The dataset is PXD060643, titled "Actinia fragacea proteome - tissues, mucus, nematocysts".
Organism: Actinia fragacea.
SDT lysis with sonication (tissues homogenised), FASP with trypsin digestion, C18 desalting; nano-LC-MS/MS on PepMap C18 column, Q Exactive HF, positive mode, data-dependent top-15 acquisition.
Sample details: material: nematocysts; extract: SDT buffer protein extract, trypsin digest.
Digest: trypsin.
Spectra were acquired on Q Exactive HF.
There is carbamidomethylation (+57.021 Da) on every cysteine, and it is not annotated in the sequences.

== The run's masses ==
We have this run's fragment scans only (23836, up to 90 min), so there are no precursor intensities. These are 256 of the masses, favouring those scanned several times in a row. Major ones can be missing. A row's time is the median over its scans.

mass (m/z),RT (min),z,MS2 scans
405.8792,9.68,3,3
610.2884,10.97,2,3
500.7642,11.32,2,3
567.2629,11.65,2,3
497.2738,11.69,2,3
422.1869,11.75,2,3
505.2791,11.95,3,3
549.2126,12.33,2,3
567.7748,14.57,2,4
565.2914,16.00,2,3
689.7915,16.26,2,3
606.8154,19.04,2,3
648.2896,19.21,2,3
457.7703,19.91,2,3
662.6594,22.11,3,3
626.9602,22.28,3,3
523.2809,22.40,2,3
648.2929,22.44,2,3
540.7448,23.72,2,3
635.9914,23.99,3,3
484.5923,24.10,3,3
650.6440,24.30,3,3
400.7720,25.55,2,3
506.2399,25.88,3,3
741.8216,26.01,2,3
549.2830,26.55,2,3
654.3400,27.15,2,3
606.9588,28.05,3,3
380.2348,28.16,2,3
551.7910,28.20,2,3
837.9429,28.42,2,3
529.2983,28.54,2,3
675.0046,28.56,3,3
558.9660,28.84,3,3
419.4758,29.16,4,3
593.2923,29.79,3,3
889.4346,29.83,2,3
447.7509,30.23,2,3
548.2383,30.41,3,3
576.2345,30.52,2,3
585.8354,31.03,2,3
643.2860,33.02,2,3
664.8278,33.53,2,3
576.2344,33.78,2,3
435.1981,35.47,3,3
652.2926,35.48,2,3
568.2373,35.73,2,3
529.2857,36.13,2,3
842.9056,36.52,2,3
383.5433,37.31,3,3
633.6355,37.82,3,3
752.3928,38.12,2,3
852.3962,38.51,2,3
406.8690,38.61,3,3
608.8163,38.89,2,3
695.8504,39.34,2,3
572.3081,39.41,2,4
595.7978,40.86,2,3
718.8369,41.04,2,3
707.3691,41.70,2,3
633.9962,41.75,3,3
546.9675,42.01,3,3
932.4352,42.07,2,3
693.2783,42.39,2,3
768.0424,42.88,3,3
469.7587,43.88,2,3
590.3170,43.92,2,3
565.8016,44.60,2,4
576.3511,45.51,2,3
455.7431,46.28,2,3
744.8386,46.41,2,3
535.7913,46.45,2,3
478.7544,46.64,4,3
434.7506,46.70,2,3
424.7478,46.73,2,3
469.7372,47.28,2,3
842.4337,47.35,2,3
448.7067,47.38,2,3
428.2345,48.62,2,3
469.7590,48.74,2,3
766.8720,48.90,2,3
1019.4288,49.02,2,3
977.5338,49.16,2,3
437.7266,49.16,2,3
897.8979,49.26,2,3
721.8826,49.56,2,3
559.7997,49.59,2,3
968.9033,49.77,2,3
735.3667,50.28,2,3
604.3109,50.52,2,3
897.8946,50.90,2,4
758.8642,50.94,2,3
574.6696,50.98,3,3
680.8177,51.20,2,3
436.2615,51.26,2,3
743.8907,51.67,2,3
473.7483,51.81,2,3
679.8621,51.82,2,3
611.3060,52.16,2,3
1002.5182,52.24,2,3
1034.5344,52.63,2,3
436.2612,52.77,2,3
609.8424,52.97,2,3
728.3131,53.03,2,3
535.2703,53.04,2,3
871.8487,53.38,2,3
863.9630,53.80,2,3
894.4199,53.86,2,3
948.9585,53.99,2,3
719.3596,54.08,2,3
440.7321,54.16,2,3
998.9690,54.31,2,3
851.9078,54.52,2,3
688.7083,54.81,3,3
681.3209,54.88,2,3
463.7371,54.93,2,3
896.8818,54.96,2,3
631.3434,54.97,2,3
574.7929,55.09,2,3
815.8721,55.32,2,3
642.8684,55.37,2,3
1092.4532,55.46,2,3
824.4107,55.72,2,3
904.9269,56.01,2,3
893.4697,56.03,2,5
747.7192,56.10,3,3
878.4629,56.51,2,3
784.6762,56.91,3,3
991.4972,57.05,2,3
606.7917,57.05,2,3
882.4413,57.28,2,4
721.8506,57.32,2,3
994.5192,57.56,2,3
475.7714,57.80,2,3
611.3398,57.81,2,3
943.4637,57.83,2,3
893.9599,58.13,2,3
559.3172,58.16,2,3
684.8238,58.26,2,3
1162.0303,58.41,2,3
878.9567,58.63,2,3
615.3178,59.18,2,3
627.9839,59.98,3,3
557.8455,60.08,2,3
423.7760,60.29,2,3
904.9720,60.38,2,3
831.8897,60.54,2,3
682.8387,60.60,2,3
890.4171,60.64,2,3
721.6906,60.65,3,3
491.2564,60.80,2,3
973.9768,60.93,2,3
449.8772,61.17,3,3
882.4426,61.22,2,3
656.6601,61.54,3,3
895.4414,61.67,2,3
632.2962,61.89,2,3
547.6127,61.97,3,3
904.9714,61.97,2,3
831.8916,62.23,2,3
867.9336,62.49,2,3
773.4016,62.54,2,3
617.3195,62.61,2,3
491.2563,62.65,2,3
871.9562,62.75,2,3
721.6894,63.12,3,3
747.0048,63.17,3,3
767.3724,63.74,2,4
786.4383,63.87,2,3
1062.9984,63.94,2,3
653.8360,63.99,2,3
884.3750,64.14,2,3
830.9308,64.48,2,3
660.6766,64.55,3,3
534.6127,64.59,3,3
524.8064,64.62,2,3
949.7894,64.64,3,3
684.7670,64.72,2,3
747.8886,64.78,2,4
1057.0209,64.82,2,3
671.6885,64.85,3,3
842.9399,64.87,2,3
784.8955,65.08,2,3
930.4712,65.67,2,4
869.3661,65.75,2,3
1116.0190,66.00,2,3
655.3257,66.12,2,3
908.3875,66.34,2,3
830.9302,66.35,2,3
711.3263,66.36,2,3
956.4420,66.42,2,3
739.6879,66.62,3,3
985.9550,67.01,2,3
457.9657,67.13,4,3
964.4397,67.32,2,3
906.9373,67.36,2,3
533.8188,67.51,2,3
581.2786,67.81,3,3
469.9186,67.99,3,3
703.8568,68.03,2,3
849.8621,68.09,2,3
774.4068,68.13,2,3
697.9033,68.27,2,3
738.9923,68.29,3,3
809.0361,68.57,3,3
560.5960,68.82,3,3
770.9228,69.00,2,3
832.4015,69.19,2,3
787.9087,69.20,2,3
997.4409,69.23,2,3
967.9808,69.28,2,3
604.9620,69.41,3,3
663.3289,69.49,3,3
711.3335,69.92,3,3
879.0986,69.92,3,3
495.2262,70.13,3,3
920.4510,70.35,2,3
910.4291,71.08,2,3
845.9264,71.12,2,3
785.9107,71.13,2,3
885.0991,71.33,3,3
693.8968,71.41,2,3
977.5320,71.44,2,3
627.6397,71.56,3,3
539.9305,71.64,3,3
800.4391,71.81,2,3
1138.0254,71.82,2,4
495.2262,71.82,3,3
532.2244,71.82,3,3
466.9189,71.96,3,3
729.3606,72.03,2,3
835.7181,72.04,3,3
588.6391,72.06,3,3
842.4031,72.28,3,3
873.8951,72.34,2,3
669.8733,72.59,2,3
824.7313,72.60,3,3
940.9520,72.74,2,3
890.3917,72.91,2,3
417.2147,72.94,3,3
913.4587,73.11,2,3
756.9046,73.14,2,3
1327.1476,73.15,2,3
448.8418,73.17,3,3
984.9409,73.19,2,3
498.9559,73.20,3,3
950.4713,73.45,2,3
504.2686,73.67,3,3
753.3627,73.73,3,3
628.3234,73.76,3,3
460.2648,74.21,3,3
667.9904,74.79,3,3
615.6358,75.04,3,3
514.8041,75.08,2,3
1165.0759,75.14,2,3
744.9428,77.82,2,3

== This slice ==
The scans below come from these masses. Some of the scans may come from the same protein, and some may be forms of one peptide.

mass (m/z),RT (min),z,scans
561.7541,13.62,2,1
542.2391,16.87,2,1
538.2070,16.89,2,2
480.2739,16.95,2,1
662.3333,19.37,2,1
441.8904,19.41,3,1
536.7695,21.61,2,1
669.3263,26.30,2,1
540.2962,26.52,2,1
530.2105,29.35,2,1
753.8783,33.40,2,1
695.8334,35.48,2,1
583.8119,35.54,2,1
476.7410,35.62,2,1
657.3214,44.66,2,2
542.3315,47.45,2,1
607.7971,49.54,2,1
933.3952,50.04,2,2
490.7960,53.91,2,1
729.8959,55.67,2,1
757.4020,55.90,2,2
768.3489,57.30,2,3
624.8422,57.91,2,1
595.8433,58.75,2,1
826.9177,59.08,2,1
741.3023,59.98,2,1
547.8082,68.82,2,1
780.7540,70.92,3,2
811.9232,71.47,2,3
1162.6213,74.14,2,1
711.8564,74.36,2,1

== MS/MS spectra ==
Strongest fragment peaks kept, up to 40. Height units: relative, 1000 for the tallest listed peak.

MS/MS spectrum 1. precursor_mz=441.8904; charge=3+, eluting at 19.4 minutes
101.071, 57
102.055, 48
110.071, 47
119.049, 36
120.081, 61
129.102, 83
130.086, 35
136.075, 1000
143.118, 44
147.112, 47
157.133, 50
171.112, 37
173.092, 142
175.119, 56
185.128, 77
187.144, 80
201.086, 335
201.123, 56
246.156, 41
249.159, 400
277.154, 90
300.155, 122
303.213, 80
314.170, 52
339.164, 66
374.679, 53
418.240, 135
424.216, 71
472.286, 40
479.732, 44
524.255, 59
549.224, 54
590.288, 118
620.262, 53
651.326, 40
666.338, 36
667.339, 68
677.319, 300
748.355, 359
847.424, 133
Peak identities: y1 +K (147.112), y2 +R (303.213), y3 +D (418.240), y5 +GD (590.288), y6 +S (677.319), y6^2 (339.164), y7 +A (748.355), y7^2 (374.679), y8 +V (847.424), y8^2 (424.216), y10^2 +AE (524.255), b2 +YL (277.154), y1-18 (129.102), y1-17 (130.086), y9-18^2 (479.732), a2 (249.159), internal VA-28 (143.118), internal LA-28 (157.133), internal VA (171.112), internal AE-28 (173.092), internal LA (185.128), internal AE (201.086), internal AEV (300.155), internal LAE (314.170), imm(E) (102.055), imm(Y) (136.075)
Shortlist: {"YLAEVASGDDRK": "near certain, 99%"}

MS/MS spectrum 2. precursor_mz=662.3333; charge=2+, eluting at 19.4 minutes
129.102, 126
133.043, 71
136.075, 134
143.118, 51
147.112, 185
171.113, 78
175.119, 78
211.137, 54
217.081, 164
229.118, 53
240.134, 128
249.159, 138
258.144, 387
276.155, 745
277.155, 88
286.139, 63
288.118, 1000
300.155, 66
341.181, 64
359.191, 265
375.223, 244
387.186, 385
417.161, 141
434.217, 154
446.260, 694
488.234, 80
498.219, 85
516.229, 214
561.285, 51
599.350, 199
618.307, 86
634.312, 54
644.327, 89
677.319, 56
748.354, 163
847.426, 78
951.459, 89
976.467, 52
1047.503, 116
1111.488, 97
Same neutral mass as scan 1, in a different charge state and at about the same time. The peaks in common include that scan's b2, y1, y6, y7 and y8.
Peak identities: y1 +K (147.112), y6 (677.319), y7 +A (748.354), y8 +V (847.426), y9 +E (976.467), y10 +A (1047.503), b2 +YL (277.155), y1-18 (129.102), a2 (249.159), imm(Y) (136.075)
Shortlist: {"YLAEVASGDDRK": "very likely, 90%"}

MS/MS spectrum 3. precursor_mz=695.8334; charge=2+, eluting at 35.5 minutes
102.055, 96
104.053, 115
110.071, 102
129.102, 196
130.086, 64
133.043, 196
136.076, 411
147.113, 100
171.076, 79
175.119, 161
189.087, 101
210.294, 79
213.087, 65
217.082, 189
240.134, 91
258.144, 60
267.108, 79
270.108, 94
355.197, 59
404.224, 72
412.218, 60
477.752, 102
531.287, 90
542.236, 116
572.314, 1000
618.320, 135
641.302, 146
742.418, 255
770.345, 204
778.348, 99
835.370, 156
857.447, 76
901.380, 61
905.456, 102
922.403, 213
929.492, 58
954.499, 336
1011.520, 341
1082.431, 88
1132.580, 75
Peak identities: y1 +R (175.119), y4 +GAT (404.224), y6 +PA (572.314), y8 +GL (742.418), y9 +D (857.447), y10 +P (954.499), y10^2 (477.752), y11 +G (1011.520), b2 +TD (217.082), a2 (189.087), internal PD (213.087), internal GPD (270.108), imm(Y) (136.076)
Shortlist: {"TDYGPDGLPAGATR": "near certain, 99%"}

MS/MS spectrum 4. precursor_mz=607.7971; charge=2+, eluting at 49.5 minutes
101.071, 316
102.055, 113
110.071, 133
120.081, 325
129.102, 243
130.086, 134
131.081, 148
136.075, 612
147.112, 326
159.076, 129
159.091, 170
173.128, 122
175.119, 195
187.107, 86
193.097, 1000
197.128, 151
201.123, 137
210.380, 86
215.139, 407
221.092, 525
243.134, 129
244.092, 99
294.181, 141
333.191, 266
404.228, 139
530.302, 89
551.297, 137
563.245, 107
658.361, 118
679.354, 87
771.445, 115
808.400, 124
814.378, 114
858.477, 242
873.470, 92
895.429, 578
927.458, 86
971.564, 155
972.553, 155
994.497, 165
Peak identities: y1 +K (147.112), y2 +W (333.191), y3 +A (404.228), y4 +F (551.297), y5 +Q (679.354), y6 +E (808.400), y7 +S (895.429), y8 +V (994.497), b2 +GY (221.092), y1-18 (129.102), y1-17 (130.086), a2 (193.097), internal VS (187.107), imm(Q) (101.071), imm(E) (102.055), imm(F) (120.081), imm(Y) (136.075), imm(W) (159.091)
Shortlist: {"GYVSEQFAWK": "near certain, 99%"}
Apparently also in the isolation window: EILSLQNQLR/2 at m/z 607.35, with y1 (175.119), b2 (243.134), y4 (530.302), y5 (658.361), y6 (771.445), y7 (858.477), y8 (971.564)

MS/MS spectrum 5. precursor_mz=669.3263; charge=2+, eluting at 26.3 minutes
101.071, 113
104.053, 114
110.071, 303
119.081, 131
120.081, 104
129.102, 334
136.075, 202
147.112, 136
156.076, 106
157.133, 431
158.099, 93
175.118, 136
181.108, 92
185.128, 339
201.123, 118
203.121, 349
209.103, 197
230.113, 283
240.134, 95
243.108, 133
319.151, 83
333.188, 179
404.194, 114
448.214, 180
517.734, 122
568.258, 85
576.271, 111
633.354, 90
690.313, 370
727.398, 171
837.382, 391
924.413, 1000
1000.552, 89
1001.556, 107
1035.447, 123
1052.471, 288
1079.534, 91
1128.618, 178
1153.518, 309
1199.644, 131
Peak identities: y1 +R (175.118), y3 +AS (333.188), y4 +D (448.214), y5 +Q (576.271), y6 +N (690.313), y7 +F (837.382), y8 +S (924.413), y9 +Q (1052.471), y10 +T (1153.518), b2 +AL (185.128), y9-17 (1035.447), y9-18^2 (517.734), y10-18^2 (568.258), a2 (157.133), internal TQ (230.113), internal NQ (243.108), imm(Q) (101.071), imm(F) (120.081)
Shortlist: {"ALTQSFNQDASR": "near certain, 99%"}

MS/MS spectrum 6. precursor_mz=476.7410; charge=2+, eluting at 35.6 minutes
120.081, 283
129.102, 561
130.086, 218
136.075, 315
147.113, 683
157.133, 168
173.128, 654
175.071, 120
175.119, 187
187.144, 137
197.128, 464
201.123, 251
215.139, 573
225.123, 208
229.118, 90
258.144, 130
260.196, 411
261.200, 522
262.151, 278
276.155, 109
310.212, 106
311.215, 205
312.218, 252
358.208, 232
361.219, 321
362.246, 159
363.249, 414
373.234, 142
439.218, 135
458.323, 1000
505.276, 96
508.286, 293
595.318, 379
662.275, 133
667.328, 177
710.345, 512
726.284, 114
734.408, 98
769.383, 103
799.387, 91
Peak identities: y1 +R (175.119), y2 +S (262.151), y3 +V (361.219), y4 +F (508.286), y5 +S (595.318), y6 +D (710.345), b2-18 (225.123), a2 (215.139), imm(F) (120.081)
Shortlist: {"ELDSFVSR": "near certain, 99%"}

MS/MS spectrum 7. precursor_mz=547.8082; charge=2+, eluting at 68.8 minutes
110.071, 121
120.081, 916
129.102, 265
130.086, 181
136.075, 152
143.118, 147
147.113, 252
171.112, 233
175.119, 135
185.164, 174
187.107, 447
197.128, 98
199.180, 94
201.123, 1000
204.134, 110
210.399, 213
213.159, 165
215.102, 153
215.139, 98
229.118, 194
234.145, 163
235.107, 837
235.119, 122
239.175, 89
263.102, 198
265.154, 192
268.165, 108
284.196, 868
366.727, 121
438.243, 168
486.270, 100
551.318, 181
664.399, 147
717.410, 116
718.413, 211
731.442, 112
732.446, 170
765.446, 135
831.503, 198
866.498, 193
Peak identities: y1 +K (147.113), y2 +S (234.145), y5 +FAV (551.318), y6 +L (664.399), y7 +T (765.446), y8 +T (866.498), b2 +DL (229.118), y1-18 (129.102), y1-17 (130.086), a2 (201.123), imm(F) (120.081)
Shortlist: {"DLTTLFAVSK": "near certain, 99%"}

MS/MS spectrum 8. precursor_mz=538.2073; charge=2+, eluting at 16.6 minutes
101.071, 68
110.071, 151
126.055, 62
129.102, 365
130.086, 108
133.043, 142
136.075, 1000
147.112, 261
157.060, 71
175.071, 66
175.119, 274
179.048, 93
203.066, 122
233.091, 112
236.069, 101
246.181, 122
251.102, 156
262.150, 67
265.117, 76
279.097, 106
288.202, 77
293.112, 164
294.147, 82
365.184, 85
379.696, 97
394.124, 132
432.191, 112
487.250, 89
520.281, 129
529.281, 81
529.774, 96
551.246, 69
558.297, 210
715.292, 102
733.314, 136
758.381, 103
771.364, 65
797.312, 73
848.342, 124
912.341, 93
Peak identities: y1 +K (147.112), y2 +M[Oxidation] (294.147), y3 +A (365.184), y5 +AD (551.246), y7 +DM (797.312), y8 +D (912.341), b2 +YD (279.097), b3 +D (394.124), y1-18 (129.102), y1-17 (130.086), y5-64 (487.250), y7-64 (733.314), y8-64 (848.342), a2 (251.102), imm(Y) (136.075)
Shortlist: {"YDDMADAM[Oxidation]K": "near certain, 99%"}

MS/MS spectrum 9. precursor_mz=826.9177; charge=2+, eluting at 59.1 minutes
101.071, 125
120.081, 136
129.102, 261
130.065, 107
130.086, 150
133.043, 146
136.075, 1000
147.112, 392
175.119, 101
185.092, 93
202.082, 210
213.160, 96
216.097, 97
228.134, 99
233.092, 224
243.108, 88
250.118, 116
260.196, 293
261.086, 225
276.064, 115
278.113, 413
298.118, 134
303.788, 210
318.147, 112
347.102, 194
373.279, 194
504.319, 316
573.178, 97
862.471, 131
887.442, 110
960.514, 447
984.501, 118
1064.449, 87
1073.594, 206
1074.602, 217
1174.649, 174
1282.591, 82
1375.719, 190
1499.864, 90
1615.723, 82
Peak identities: nothing assigned
Shortlist: unknown

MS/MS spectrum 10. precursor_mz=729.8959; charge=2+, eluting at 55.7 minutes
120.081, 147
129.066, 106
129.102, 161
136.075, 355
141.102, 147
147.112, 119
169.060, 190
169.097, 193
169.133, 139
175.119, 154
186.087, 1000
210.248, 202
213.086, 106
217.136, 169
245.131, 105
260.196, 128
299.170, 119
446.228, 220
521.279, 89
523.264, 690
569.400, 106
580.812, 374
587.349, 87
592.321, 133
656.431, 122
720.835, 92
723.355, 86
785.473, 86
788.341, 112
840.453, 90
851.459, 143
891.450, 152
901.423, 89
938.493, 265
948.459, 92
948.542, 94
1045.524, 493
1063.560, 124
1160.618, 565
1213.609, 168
Peak identities: y1 +K (147.112), y2 +L (260.196), y5 +PVI (569.400), y6 +S (656.431), y7 +E (785.473), y8 +Y (948.542), y9 +D (1063.560), y10 +P (1160.618), y10^2 (580.812), b2 +GQ (186.087), b3 +L (299.170), y1-18 (129.102), b2-17 (169.060), internal PD (213.086), imm(Y) (136.075)
Shortlist: {"GQLPDYESPVILK": "near certain, 99%"}

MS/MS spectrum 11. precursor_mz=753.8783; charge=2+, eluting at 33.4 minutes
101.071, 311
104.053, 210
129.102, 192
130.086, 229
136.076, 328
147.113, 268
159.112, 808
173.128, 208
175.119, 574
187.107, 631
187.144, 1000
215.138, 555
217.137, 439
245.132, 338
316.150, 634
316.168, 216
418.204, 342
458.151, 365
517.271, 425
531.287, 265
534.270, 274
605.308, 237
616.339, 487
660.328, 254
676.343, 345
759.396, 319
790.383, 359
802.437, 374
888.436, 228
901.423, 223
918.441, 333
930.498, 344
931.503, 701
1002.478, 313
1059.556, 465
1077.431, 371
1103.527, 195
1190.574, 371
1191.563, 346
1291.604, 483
Peak identities: y1 +R (175.119), y3 +EN (418.204), y4 +L (531.287), y5 +E (660.328), y6 +V (759.396), y7 +E (888.436), y8 +N (1002.478), y9 +T (1103.527), y10 +S (1190.574), y11 +T (1291.604), b2 +TL (215.138), a2 (187.144)
Shortlist: {"TLTSTNEVELENR isolated at M+1": "near certain, 99%"}

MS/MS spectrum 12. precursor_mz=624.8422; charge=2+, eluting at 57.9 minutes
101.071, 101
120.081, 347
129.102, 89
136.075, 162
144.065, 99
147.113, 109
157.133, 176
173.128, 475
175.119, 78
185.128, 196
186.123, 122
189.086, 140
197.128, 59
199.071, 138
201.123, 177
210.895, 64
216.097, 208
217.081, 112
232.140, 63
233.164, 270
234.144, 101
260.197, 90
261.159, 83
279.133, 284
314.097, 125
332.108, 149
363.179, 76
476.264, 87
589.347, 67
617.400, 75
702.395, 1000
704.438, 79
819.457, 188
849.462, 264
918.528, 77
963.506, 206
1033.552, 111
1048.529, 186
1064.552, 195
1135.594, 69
Peak identities: y1 +R (175.119), y2 +G (232.140), y3 +M (363.179), y4 +I (476.264), y5 +I (589.347), y7 +YP (849.462), y8 +N (963.506), y9 +T (1064.552), y10 +A (1135.594), b2 +LA (185.128), a2 (157.133), imm(Y) (136.075)
Shortlist: {"LATNYPIIMGR": "near certain, 99%"}

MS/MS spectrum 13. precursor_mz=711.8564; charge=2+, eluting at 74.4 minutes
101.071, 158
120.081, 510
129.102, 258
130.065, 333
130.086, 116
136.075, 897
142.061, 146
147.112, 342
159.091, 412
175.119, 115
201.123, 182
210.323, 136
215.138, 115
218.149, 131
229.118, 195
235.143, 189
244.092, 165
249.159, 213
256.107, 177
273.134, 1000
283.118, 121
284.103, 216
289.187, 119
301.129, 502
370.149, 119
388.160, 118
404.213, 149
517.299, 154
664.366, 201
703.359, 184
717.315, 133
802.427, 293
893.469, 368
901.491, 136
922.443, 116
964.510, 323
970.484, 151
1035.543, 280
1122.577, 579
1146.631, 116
Peak identities: y1 +K (147.112), y2 +A (218.149), y3 +A (289.187), y4 +D (404.213), y5 +L (517.299), y6 +F (664.366), y9 +GTA (893.469), y10 +A (964.510), y11 +A (1035.543), y12 +S (1122.577), b2 +NW (301.129), b3 +S (388.160), y1-18 (129.102), y1-17 (130.086), y2-17 (201.123), b2-18 (283.118), b2-17 (284.103), b3-18 (370.149), a2 (273.134), internal LD (229.118), imm(F) (120.081), imm(W) (159.091)
Shortlist: {"NWSAAGTAFLDAAK": "near certain, 99%"}
Apparently also in the isolation window: WTTDNVLSSDIVVEDQIAK/3 at m/z 711.69, with y6 (703.359), b6 (717.315), y7 (802.427), y8 (901.491)

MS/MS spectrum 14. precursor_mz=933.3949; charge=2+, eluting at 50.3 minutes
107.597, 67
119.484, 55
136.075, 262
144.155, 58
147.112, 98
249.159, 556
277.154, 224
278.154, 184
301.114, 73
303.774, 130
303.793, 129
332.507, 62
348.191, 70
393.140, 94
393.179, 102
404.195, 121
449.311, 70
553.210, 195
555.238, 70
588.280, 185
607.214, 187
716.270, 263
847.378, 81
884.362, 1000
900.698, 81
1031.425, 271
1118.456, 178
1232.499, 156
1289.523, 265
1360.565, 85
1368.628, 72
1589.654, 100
Peak identities: nothing assigned
Shortlist: unassigned

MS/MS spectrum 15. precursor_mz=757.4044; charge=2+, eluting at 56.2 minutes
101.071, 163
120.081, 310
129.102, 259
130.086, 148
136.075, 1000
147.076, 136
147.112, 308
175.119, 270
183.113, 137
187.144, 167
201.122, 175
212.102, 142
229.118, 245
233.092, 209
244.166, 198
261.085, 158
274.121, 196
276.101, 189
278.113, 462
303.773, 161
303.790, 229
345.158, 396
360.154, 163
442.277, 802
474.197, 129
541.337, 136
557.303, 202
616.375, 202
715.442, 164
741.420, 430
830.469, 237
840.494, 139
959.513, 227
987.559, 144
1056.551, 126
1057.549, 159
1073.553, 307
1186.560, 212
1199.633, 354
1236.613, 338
Peak identities: y1 +R (175.119), y4 +PAV (442.277), y5 +D (557.303), y7 +AI (741.420), y8 +V (840.494), y9 +F (987.559), y11 +PD (1199.633), b2 +VT (201.122), b2-18 (183.113), internal PDF (360.154), internal NPDF (474.197), imm(F) (120.081)
Shortlist: {"VTNPDFVAIDPAVR": "near certain, 99%"}

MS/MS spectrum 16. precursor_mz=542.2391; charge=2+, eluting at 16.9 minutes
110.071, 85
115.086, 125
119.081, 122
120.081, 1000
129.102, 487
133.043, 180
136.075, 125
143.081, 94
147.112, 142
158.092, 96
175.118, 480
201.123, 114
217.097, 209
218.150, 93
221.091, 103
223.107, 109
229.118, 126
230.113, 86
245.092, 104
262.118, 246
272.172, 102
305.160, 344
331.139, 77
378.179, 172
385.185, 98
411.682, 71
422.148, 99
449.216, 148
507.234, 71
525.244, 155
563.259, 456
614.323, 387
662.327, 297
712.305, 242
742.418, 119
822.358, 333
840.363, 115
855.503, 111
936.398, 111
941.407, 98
Peak identities: y1 +K (147.112), y2 +A (218.150), y3 +C (378.179), y4 +A (449.216), y5 +N (563.259), y6 +V (662.327), y7 +C (822.358), y7^2 (411.682), y8 +N (936.398), b2 +FN (262.118), b3 +C (422.148), y1-18 (129.102), y2-17 (201.123), b2-17 (245.092), imm(F) (120.081), imm(C(cam)) (133.043)
Shortlist: {"FNCVNACAK": "near certain, 99%"}

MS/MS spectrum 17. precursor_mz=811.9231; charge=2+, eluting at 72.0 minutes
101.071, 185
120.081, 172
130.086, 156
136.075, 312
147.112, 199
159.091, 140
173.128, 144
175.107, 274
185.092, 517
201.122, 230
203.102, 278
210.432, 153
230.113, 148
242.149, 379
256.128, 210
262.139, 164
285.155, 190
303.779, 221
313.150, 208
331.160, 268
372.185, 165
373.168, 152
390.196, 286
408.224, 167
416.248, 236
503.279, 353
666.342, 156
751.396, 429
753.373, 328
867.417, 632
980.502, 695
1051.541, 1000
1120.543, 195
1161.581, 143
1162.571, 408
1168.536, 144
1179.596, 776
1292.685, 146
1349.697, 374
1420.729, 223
Peak identities: y1 +K (147.112), y4 +ADG (390.196), y10 (1179.596), y11 +L (1292.685), b2 +TQ (230.113), b3 +T (331.160), y1-17 (130.086), y4-18 (372.185), y4-17 (373.168), y10-18 (1161.581), y10-17 (1162.571), b3-18 (313.150), imm(Q) (101.071), imm(Y) (136.075)
Shortlist: {"TQTLLRIEYDADGK": "very likely, 85%", "anything else": "long shot, 15%"}

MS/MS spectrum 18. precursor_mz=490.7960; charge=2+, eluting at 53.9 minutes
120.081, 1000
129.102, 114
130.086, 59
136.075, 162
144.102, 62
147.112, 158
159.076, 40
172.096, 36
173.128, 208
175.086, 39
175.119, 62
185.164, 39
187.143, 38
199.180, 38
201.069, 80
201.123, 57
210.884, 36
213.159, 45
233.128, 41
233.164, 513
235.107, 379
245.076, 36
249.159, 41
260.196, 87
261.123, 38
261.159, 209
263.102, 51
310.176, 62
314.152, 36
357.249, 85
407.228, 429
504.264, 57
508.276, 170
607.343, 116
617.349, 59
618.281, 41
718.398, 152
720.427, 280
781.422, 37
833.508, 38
Peak identities: y1 +K (147.112), y2 +Y (310.176), y3 +P (407.228), y4 +T (508.276), y5 +V (607.343), y6 +I (720.427), y7 +L (833.508), b2 +FL (261.159), y1-18 (129.102), y1-17 (130.086), a2 (233.164), internal VT-28 (173.128), internal IV-28 (185.164), internal VT (201.123), internal IV (213.159), internal PY-28 (233.128), internal PY (261.123), imm(F) (120.081), imm(Y) (136.075)
Shortlist: {"FLIVTPYK": "near certain, 99%"}

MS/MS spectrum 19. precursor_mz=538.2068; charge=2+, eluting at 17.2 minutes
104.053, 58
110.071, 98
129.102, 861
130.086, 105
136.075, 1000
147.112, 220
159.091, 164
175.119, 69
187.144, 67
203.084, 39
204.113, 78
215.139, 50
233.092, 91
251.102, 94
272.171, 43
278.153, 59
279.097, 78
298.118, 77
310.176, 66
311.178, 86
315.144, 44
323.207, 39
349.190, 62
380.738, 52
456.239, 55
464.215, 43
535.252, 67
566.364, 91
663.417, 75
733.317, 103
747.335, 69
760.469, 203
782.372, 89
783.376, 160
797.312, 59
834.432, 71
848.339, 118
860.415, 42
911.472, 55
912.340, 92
Same precursor as scan 8. A modification may sit on another residue here, which would move the fragments between the two sites. Shared peaks include that scan's b2, y1, y7 and y8.
Peak identities: y1 +K (147.112), y2 +M (278.153), y3 +A (349.190), y4 +D (464.215), y5 +A (535.252), y7 +DM[Oxidation] (797.312), y8 +D (912.340), b2 +YD (279.097), y1-18 (129.102), y1-17 (130.086), y7-64 (733.317), y8-64 (848.339), a2 (251.102), imm(M) (104.053), imm(Y) (136.075)
Shortlist: {"YDDM[Oxidation]ADAMK": "near certain, 99%"}

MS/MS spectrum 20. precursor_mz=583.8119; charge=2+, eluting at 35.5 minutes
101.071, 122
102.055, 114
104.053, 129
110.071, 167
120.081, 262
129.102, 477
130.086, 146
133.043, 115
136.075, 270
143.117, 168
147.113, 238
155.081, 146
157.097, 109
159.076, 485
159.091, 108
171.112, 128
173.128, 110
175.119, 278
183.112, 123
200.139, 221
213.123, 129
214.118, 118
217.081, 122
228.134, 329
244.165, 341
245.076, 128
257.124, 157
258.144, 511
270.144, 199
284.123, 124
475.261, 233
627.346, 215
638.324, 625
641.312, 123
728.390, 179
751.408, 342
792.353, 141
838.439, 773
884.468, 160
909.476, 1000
Peak identities: y1 +R (175.119), y4 +VNS (475.261), y5 +Y (638.324), y6 +L (751.408), y7 +S (838.439), y8 +A (909.476), b2 +TG (159.076), b3 +V (258.144), internal GV-28 (129.102), internal VA-28 (143.117), internal GV (157.097), internal VA (171.112), internal VN (214.118), internal GVA (228.134), imm(Y) (136.075)
Shortlist: {"TGVASLYVNSR": "near certain, 99%"}

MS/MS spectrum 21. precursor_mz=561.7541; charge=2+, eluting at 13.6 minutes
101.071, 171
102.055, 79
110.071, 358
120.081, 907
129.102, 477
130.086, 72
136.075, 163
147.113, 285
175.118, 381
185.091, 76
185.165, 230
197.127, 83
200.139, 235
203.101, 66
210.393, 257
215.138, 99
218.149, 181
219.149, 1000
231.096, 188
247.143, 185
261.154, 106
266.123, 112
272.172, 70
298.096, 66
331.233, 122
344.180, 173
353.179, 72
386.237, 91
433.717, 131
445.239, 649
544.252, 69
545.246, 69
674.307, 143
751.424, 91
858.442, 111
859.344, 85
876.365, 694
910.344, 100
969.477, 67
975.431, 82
Peak identities: y1 +K (147.113), y2 +N (261.154), y4 +PS (445.239), y6 +ND (674.307), y8 +SD (876.365), y9 +V (975.431), b2 +FV (247.143), y1-18 (129.102), y1-17 (130.086), y8-17 (859.344), a2 (219.149), internal PS (185.091), imm(F) (120.081)
Shortlist: {"FVSDNDPSNK": "very likely, 90%"}

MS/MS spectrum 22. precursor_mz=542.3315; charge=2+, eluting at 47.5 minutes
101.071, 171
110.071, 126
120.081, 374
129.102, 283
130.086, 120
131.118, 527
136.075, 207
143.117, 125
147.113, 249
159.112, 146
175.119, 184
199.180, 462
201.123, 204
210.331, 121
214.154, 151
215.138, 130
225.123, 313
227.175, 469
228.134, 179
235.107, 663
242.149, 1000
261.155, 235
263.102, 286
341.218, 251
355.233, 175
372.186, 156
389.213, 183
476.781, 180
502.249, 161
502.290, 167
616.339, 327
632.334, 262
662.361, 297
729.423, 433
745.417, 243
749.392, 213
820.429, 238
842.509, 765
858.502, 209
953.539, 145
Peak identities: y1 +K (147.113), y2 +N (261.155), y3 +Q (389.213), y5 +NL (616.339), y6 +L (729.423), y7 +L (842.509), b2 +IQ (242.149), b3 +L (355.233), y1-18 (129.102), y1-17 (130.086), y3-17 (372.186), y8-17 (953.539), b2-17 (225.123), a2 (214.154), internal LLN (341.218), imm(Q) (101.071)
Shortlist: {"IQLLNLQNK": "near certain, 99%"}

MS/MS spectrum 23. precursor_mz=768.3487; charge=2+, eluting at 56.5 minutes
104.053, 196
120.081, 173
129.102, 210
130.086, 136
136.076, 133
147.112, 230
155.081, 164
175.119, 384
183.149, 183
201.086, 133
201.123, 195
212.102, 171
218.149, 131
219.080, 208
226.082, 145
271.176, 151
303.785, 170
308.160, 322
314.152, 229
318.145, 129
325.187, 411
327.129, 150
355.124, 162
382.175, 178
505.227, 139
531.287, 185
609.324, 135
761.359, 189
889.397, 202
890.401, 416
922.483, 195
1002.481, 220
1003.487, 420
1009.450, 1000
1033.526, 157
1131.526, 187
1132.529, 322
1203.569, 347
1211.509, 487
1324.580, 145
Peak identities: y1 +K (147.112), y2 +A (218.149), y9 (1009.450), y9^2 (505.227), y11 +SD (1211.509), y12 +I (1324.580), b2 +NP (212.102), b3 +I (325.187), y1-18 (129.102), y1-17 (130.086), y2-17 (201.123), b3-17 (308.160), imm(M) (104.053)
Shortlist: {"NPISDPSMMVDMAK": "very likely, 90%"}

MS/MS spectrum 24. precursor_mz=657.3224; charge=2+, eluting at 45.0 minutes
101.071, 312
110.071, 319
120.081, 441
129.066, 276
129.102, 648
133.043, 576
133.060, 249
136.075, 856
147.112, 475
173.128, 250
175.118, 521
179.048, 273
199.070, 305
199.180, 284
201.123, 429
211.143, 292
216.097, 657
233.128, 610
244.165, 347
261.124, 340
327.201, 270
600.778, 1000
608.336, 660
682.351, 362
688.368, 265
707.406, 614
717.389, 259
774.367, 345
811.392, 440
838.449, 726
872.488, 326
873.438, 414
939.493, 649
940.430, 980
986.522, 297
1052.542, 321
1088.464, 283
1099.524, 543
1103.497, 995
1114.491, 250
Peak identities: y1 +R (175.118), y6 (682.351), y7 +E (811.392), y8 +E (940.430), y9 +Y (1103.497), y10^2 +P (600.778), b2 +IP (211.143), imm(F) (120.081), imm(Y) (136.075)
Shortlist: {"IPYEESSVFSR": "near certain, 99%"}

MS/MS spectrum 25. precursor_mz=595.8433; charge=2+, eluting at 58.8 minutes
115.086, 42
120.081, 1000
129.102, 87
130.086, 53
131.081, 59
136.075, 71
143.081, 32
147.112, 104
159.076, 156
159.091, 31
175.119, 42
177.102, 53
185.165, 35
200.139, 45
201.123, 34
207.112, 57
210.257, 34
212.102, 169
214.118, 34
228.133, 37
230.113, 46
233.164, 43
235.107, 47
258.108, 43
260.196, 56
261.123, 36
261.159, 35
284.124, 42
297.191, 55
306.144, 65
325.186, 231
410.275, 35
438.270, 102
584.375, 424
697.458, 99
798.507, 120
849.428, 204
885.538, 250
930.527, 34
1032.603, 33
Peak identities: y1 +K (147.112), y2 +I (260.196), y5 +PNI (584.375), y6 +L (697.458), y7 +T (798.507), y8 +S (885.538), y9 +F (1032.603), b2 +TG (159.076), b3 +F (306.144), y1-18 (129.102), y1-17 (130.086), a2 (131.081), internal NI-28 (200.139), internal FS-28 (207.112), internal PN (212.102), internal NI (228.133), internal FS (235.107), internal LPN (325.186), internal LPNI (438.270), imm(F) (120.081)
Shortlist: {"TGFSTLPNIIK": "near certain, 99%"}

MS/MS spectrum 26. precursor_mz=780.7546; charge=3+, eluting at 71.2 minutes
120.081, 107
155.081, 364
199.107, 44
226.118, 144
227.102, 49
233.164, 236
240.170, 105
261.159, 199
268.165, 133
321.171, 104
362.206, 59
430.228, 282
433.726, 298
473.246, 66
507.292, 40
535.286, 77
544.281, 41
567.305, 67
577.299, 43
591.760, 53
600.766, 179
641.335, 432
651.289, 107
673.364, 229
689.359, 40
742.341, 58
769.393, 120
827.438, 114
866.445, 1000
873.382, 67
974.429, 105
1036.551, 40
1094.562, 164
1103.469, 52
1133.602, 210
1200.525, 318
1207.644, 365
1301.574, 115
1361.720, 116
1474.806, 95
Peak identities: y5 (473.246), y6 +A (544.281), y7 +P (641.335), y7^2 (321.171), y9 +GA (769.393), y10 +P (866.445), y10^2 (433.726), y12 +GL (1036.551), y13 +P (1133.602), y13^2 (567.305), b2 +GP (155.081), b8 (673.364), b10 +PG (827.438), b13 +PP[Oxidation]G (1094.562), b14 +L (1207.644), b16 +PG (1361.720), b17 +L (1474.806), internal PGA (226.118), internal PGL (268.165), internal PGPP[Oxidation]GL (535.286)
Shortlist: {"GPPGPPGLPGPP[Oxidation]GLPGLPGAPAGPSGR": "long shot, 30%", "anything else": "likely, 70%"}

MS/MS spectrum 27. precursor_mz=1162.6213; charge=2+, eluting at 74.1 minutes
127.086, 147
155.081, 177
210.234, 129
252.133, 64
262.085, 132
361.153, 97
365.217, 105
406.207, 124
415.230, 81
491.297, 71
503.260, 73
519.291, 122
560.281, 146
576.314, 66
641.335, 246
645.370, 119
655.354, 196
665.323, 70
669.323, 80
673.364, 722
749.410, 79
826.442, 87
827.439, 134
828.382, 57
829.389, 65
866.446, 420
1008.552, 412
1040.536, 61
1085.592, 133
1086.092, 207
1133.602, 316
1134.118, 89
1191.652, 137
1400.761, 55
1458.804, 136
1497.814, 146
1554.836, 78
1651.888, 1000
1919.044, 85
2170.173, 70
Peak identities: y7 (641.335), y10 +PGA (866.446), y13 +PGL (1133.602), y16 +PGL (1400.761), y17 +P (1497.814), y17^2 (749.410), y18 +G (1554.836), y19 +P (1651.888), y19^2 (826.442), y22 +PGL (1919.044), y23^2 +P (1008.552), y25 +PG (2170.173), y25^2 (1085.592), y26^2 +P (1134.118), b2 +GP (155.081), b3 +P (252.133), b5 +GP (406.207), b6 +P (503.260), b7 +G (560.281), b8 +L (673.364), b10 +PG (827.439), b14 (1191.652), b17 +PGL (1458.804), b8-18 (655.354), a2 (127.086), a8 (645.370), internal PPGL (365.217), internal PGPPGL (519.291), y25^2 13C (1086.092)
Shortlist: {"GPPGPPGLPGPPGLPGLPGAPAGPSGR": "very likely, 90%"}

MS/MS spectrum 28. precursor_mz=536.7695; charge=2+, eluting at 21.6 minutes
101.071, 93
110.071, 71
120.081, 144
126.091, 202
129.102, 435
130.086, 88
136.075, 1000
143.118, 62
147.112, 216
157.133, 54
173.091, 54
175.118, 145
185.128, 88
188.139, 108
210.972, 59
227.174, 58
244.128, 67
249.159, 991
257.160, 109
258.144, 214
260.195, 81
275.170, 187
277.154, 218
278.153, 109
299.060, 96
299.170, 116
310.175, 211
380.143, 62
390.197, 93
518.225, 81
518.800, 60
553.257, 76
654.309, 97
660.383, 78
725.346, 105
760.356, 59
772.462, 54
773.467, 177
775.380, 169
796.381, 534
Peak identities: y1 +K (147.112), y2 +Q (275.170), y3 +D (390.197), y4 +Y (553.257), y5 +T (654.309), y6 +A (725.346), y7 +A (796.381), b2 +YI (277.154), y1-18 (129.102), y1-17 (130.086), y2-18 (257.160), y2-17 (258.144), a2 (249.159), internal IA-28 (157.133), internal AT (173.091), internal IA (185.128), internal AAT (244.128), internal TYD (380.143), imm(Q) (101.071), imm(Y) (136.075)
Shortlist: {"YIAATYDQK": "near certain, 99%"}

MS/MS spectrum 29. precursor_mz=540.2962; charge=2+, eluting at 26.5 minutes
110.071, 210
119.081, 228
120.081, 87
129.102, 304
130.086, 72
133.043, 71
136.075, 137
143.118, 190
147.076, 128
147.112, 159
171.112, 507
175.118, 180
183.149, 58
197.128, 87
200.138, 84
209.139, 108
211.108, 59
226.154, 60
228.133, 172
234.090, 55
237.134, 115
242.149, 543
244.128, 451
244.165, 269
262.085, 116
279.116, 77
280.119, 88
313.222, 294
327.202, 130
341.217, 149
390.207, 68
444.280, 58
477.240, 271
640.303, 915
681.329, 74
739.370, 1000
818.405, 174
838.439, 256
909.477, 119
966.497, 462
Peak identities: y1 +R (175.118), y4 +SGA (390.207), y5 +S (477.240), y6 +Y (640.303), y7 +V (739.370), y8 +V (838.439), y9 +A (909.477), y10 +G (966.497), b2 +IG (171.112), b3 +A (242.149), b4 +V (341.217), a2 (143.118), a4 (313.222), internal GAV (228.133), internal GAVV (327.202), imm(Y) (136.075)
Shortlist: {"IGAVVYSSGAR": "near certain, 99%"}

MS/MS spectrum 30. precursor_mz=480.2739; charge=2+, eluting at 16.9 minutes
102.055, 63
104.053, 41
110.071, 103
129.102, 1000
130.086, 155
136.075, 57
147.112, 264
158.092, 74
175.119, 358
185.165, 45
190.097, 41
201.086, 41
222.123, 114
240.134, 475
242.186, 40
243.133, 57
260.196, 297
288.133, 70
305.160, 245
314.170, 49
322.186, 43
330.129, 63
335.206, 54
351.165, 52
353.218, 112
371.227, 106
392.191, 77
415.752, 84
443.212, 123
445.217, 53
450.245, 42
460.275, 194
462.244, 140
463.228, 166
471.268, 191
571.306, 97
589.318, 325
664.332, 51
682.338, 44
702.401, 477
Peak identities: y1 +K (147.112), y2 +L (260.196), y4 +AE (460.275), y5 +E (589.318), y6 +I (702.401), y7^2 +K (415.752), b3 +EKI (371.227), b5 +EA (571.306), y1-18 (129.102), y1-17 (130.086), y2-18 (242.186), b2-18 (240.134), b3-18 (353.218), b6-18 (682.338), a1 (102.055), precursor-18^2 (471.268), internal EA (201.086), internal IE (243.133), internal IEA (314.170), internal EAE (330.129), internal IEAE (443.212)
Shortlist: {"EKIEAELK": "near certain, 99%"}

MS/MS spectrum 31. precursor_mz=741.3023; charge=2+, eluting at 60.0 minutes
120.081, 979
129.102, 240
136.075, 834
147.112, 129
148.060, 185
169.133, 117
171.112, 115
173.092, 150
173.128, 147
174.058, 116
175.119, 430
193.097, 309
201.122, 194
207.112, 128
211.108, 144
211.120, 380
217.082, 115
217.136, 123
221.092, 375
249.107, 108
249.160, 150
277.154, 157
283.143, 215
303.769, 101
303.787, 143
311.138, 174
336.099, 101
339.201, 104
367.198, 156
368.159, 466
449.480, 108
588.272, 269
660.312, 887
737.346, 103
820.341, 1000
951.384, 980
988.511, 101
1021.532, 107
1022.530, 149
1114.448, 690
Peak identities: y1 +R (175.119), y5 (660.312), y6 +C (820.341), y7 +M (951.384), y8 +Y (1114.448), b2 +GY (221.092), b3 +F (368.159), a2 (193.097), internal YF-28 (283.143), internal YF (311.138), imm(F) (120.081), imm(Y) (136.075)
Shortlist: {"GYFYMCPLCDR": "near certain, 99%"}

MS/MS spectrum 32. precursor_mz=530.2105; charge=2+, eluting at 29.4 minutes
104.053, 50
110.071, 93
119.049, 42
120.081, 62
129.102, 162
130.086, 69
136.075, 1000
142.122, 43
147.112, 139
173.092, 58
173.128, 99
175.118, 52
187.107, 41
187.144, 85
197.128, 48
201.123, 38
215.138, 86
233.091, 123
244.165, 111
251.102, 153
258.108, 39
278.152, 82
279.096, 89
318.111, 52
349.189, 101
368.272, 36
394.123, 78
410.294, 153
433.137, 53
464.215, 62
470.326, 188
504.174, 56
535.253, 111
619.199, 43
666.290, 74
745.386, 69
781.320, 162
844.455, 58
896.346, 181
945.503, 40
Relative to scan 19, the neutral mass is about 15.99 Da lighter. Shared peaks include that scan's b2, y1, y2, y3, y4 and y5. Shifted by that mass: scan 19's y7 to 781.320, y8 to 896.346.
Peak identities: y1 +K (147.112), y2 +M (278.152), y3 +A (349.189), y4 +D (464.215), y5 +A (535.253), y6 +M (666.290), y7 +D (781.320), y8 +D (896.346), b2 +YD (279.096), b3 +D (394.123), y1-18 (129.102), y1-17 (130.086), a2 (251.102), internal ADA (258.108), internal DMA (318.111), internal DDMA (433.137), imm(M) (104.053), imm(Y) (136.075)
Shortlist: {"YDDMADAMK": "near certain, 99%"}

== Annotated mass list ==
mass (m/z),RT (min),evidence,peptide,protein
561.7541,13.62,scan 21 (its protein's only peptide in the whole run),FVSDNDPSNK,Tolloid-like protein 2 (A0A6P8I6B2) (rests on one peptide)
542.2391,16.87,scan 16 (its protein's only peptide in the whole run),FNCVNACAK,WSC domain-containing protein 1-like (A0A6P8HGN2) (rests on one peptide)
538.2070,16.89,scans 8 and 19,YDDM[Oxidation]ADAMK,14-3-3-like protein 2 (A0A6P8H7Y1)
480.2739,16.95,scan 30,EKIEAELK,14-3-3-like protein 2 (A0A6P8H7Y1)
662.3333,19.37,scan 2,YLAEVASGDDRK,14-3-3-like protein 2 (A0A6P8H7Y1)
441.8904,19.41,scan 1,YLAEVASGDDRK,14-3-3-like protein 2 (A0A6P8H7Y1)
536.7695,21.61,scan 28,YIAATYDQK,Uncharacterized protein LOC116289639 (A0A6P8HA47)
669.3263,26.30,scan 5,ALTQSFNQDASR,Uncharacterized protein LOC116307413 (A0A6P8J6K9)
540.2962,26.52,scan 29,IGAVVYSSGAR,Uncharacterized protein LOC116289639 (A0A6P8HA47)
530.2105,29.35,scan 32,YDDMADAMK,14-3-3-like protein 2 (A0A6P8H7Y1)
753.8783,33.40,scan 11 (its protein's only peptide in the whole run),TLTSTNEVELENR isolated at M+1,Golgin subfamily A member 5-like (A0A6P8H9U9) (rests on one peptide)
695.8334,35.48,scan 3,TDYGPDGLPAGATR,Uncharacterized protein LOC116289639 (A0A6P8HA47)
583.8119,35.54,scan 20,TGVASLYVNSR,Uncharacterized protein LOC116289639 (A0A6P8HA47)
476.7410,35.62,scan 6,ELDSFVSR,Uncharacterized protein LOC116289639 (A0A6P8HA47)
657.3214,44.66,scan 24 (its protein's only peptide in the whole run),IPYEESSVFSR,HSPB1-associated protein 1-like (A0A6P8IB51) (rests on one peptide)
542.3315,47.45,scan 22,IQLLNLQNK,Alpha-soluble NSF attachment protein-like (A0A6P8IBE6)
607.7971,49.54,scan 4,GYVSEQFAWK,40S ribosomal protein S10-like (A0A6P8J0E9)
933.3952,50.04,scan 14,no label,-
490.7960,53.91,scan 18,FLIVTPYK,Uncharacterized protein LOC116307413 (A0A6P8J6K9)
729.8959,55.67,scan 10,GQLPDYESPVILK,Developmentally-regulated GTP-binding protein 1-like isoform X1 (A0A6P8HZJ7)
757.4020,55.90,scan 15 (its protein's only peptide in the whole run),VTNPDFVAIDPAVR,Uncharacterized protein LOC116290199 (A0A6P8HK43) (rests on one peptide)
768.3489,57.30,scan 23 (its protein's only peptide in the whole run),NPISDPSMMVDMAK,ER membrane protein complex subunit 3 (A0A6P8HX86) (rests on one peptide)
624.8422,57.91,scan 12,LATNYPIIMGR,Uncharacterized protein LOC116289639 (A0A6P8HA47)
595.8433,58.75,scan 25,TGFSTLPNIIK,Uncharacterized protein LOC116289639 (A0A6P8HA47)
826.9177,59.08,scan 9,no label,-
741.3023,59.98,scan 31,GYFYMCPLCDR,Anoctamin (A0A6P8IKI0)
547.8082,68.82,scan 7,DLTTLFAVSK,Uncharacterized protein LOC116289639 (A0A6P8HA47)
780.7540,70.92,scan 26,GPPGPPGLPGPP[Oxidation]GLPGLPGAPAGPSGR (only a guess),"Collagen alpha-1(IX) chain-like (A0A6P8I6A9), if the peptide is right"
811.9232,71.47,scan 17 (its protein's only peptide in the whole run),TQTLLRIEYDADGK,Uncharacterized protein LOC116302189 (A0A6P8IK27) (rests on one peptide)
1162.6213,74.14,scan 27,GPPGPPGLPGPPGLPGLPGAPAGPSGR,Collagen alpha-1(IX) chain-like (A0A6P8I6A9)
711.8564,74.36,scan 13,NWSAAGTAFLDAAK,Alpha-soluble NSF attachment protein-like (A0A6P8IBE6)

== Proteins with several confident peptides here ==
- Scans 1, 2, 8, 19, 30 and 32: 3 peptides of 14-3-3-like protein 2 (LOC116286467, A0A6P8H7Y1, Actinia tenebrosa). These scans cover residues 21-29, 86-93 and 130-141 of its 242 residues.
- Scans 3, 6, 7, 12, 20, 25, 28 and 29: 8 peptides of Uncharacterized protein LOC116289639 (LOC116289639, A0A6P8HA47, Actinia tenebrosa). These scans cover residues 467-476, 586-593, 2409-2417, 2780-2790, 2897-2907, 2973-2986, 3101-3111 and 3758-3768 of its 6100 residues.
- Scans 5 and 18: 2 peptides of Uncharacterized protein LOC116307413 (LOC116307413, A0A6P8J6K9, Actinia tenebrosa). These scans cover residues 775-782 and 1169-1180 of its 1621 residues.
- Scans 13 and 22: 2 peptides of Alpha-soluble NSF attachment protein-like (LOC116298444, A0A6P8IBE6, Actinia tenebrosa). These scans cover residues 57-79 of its 295 residues.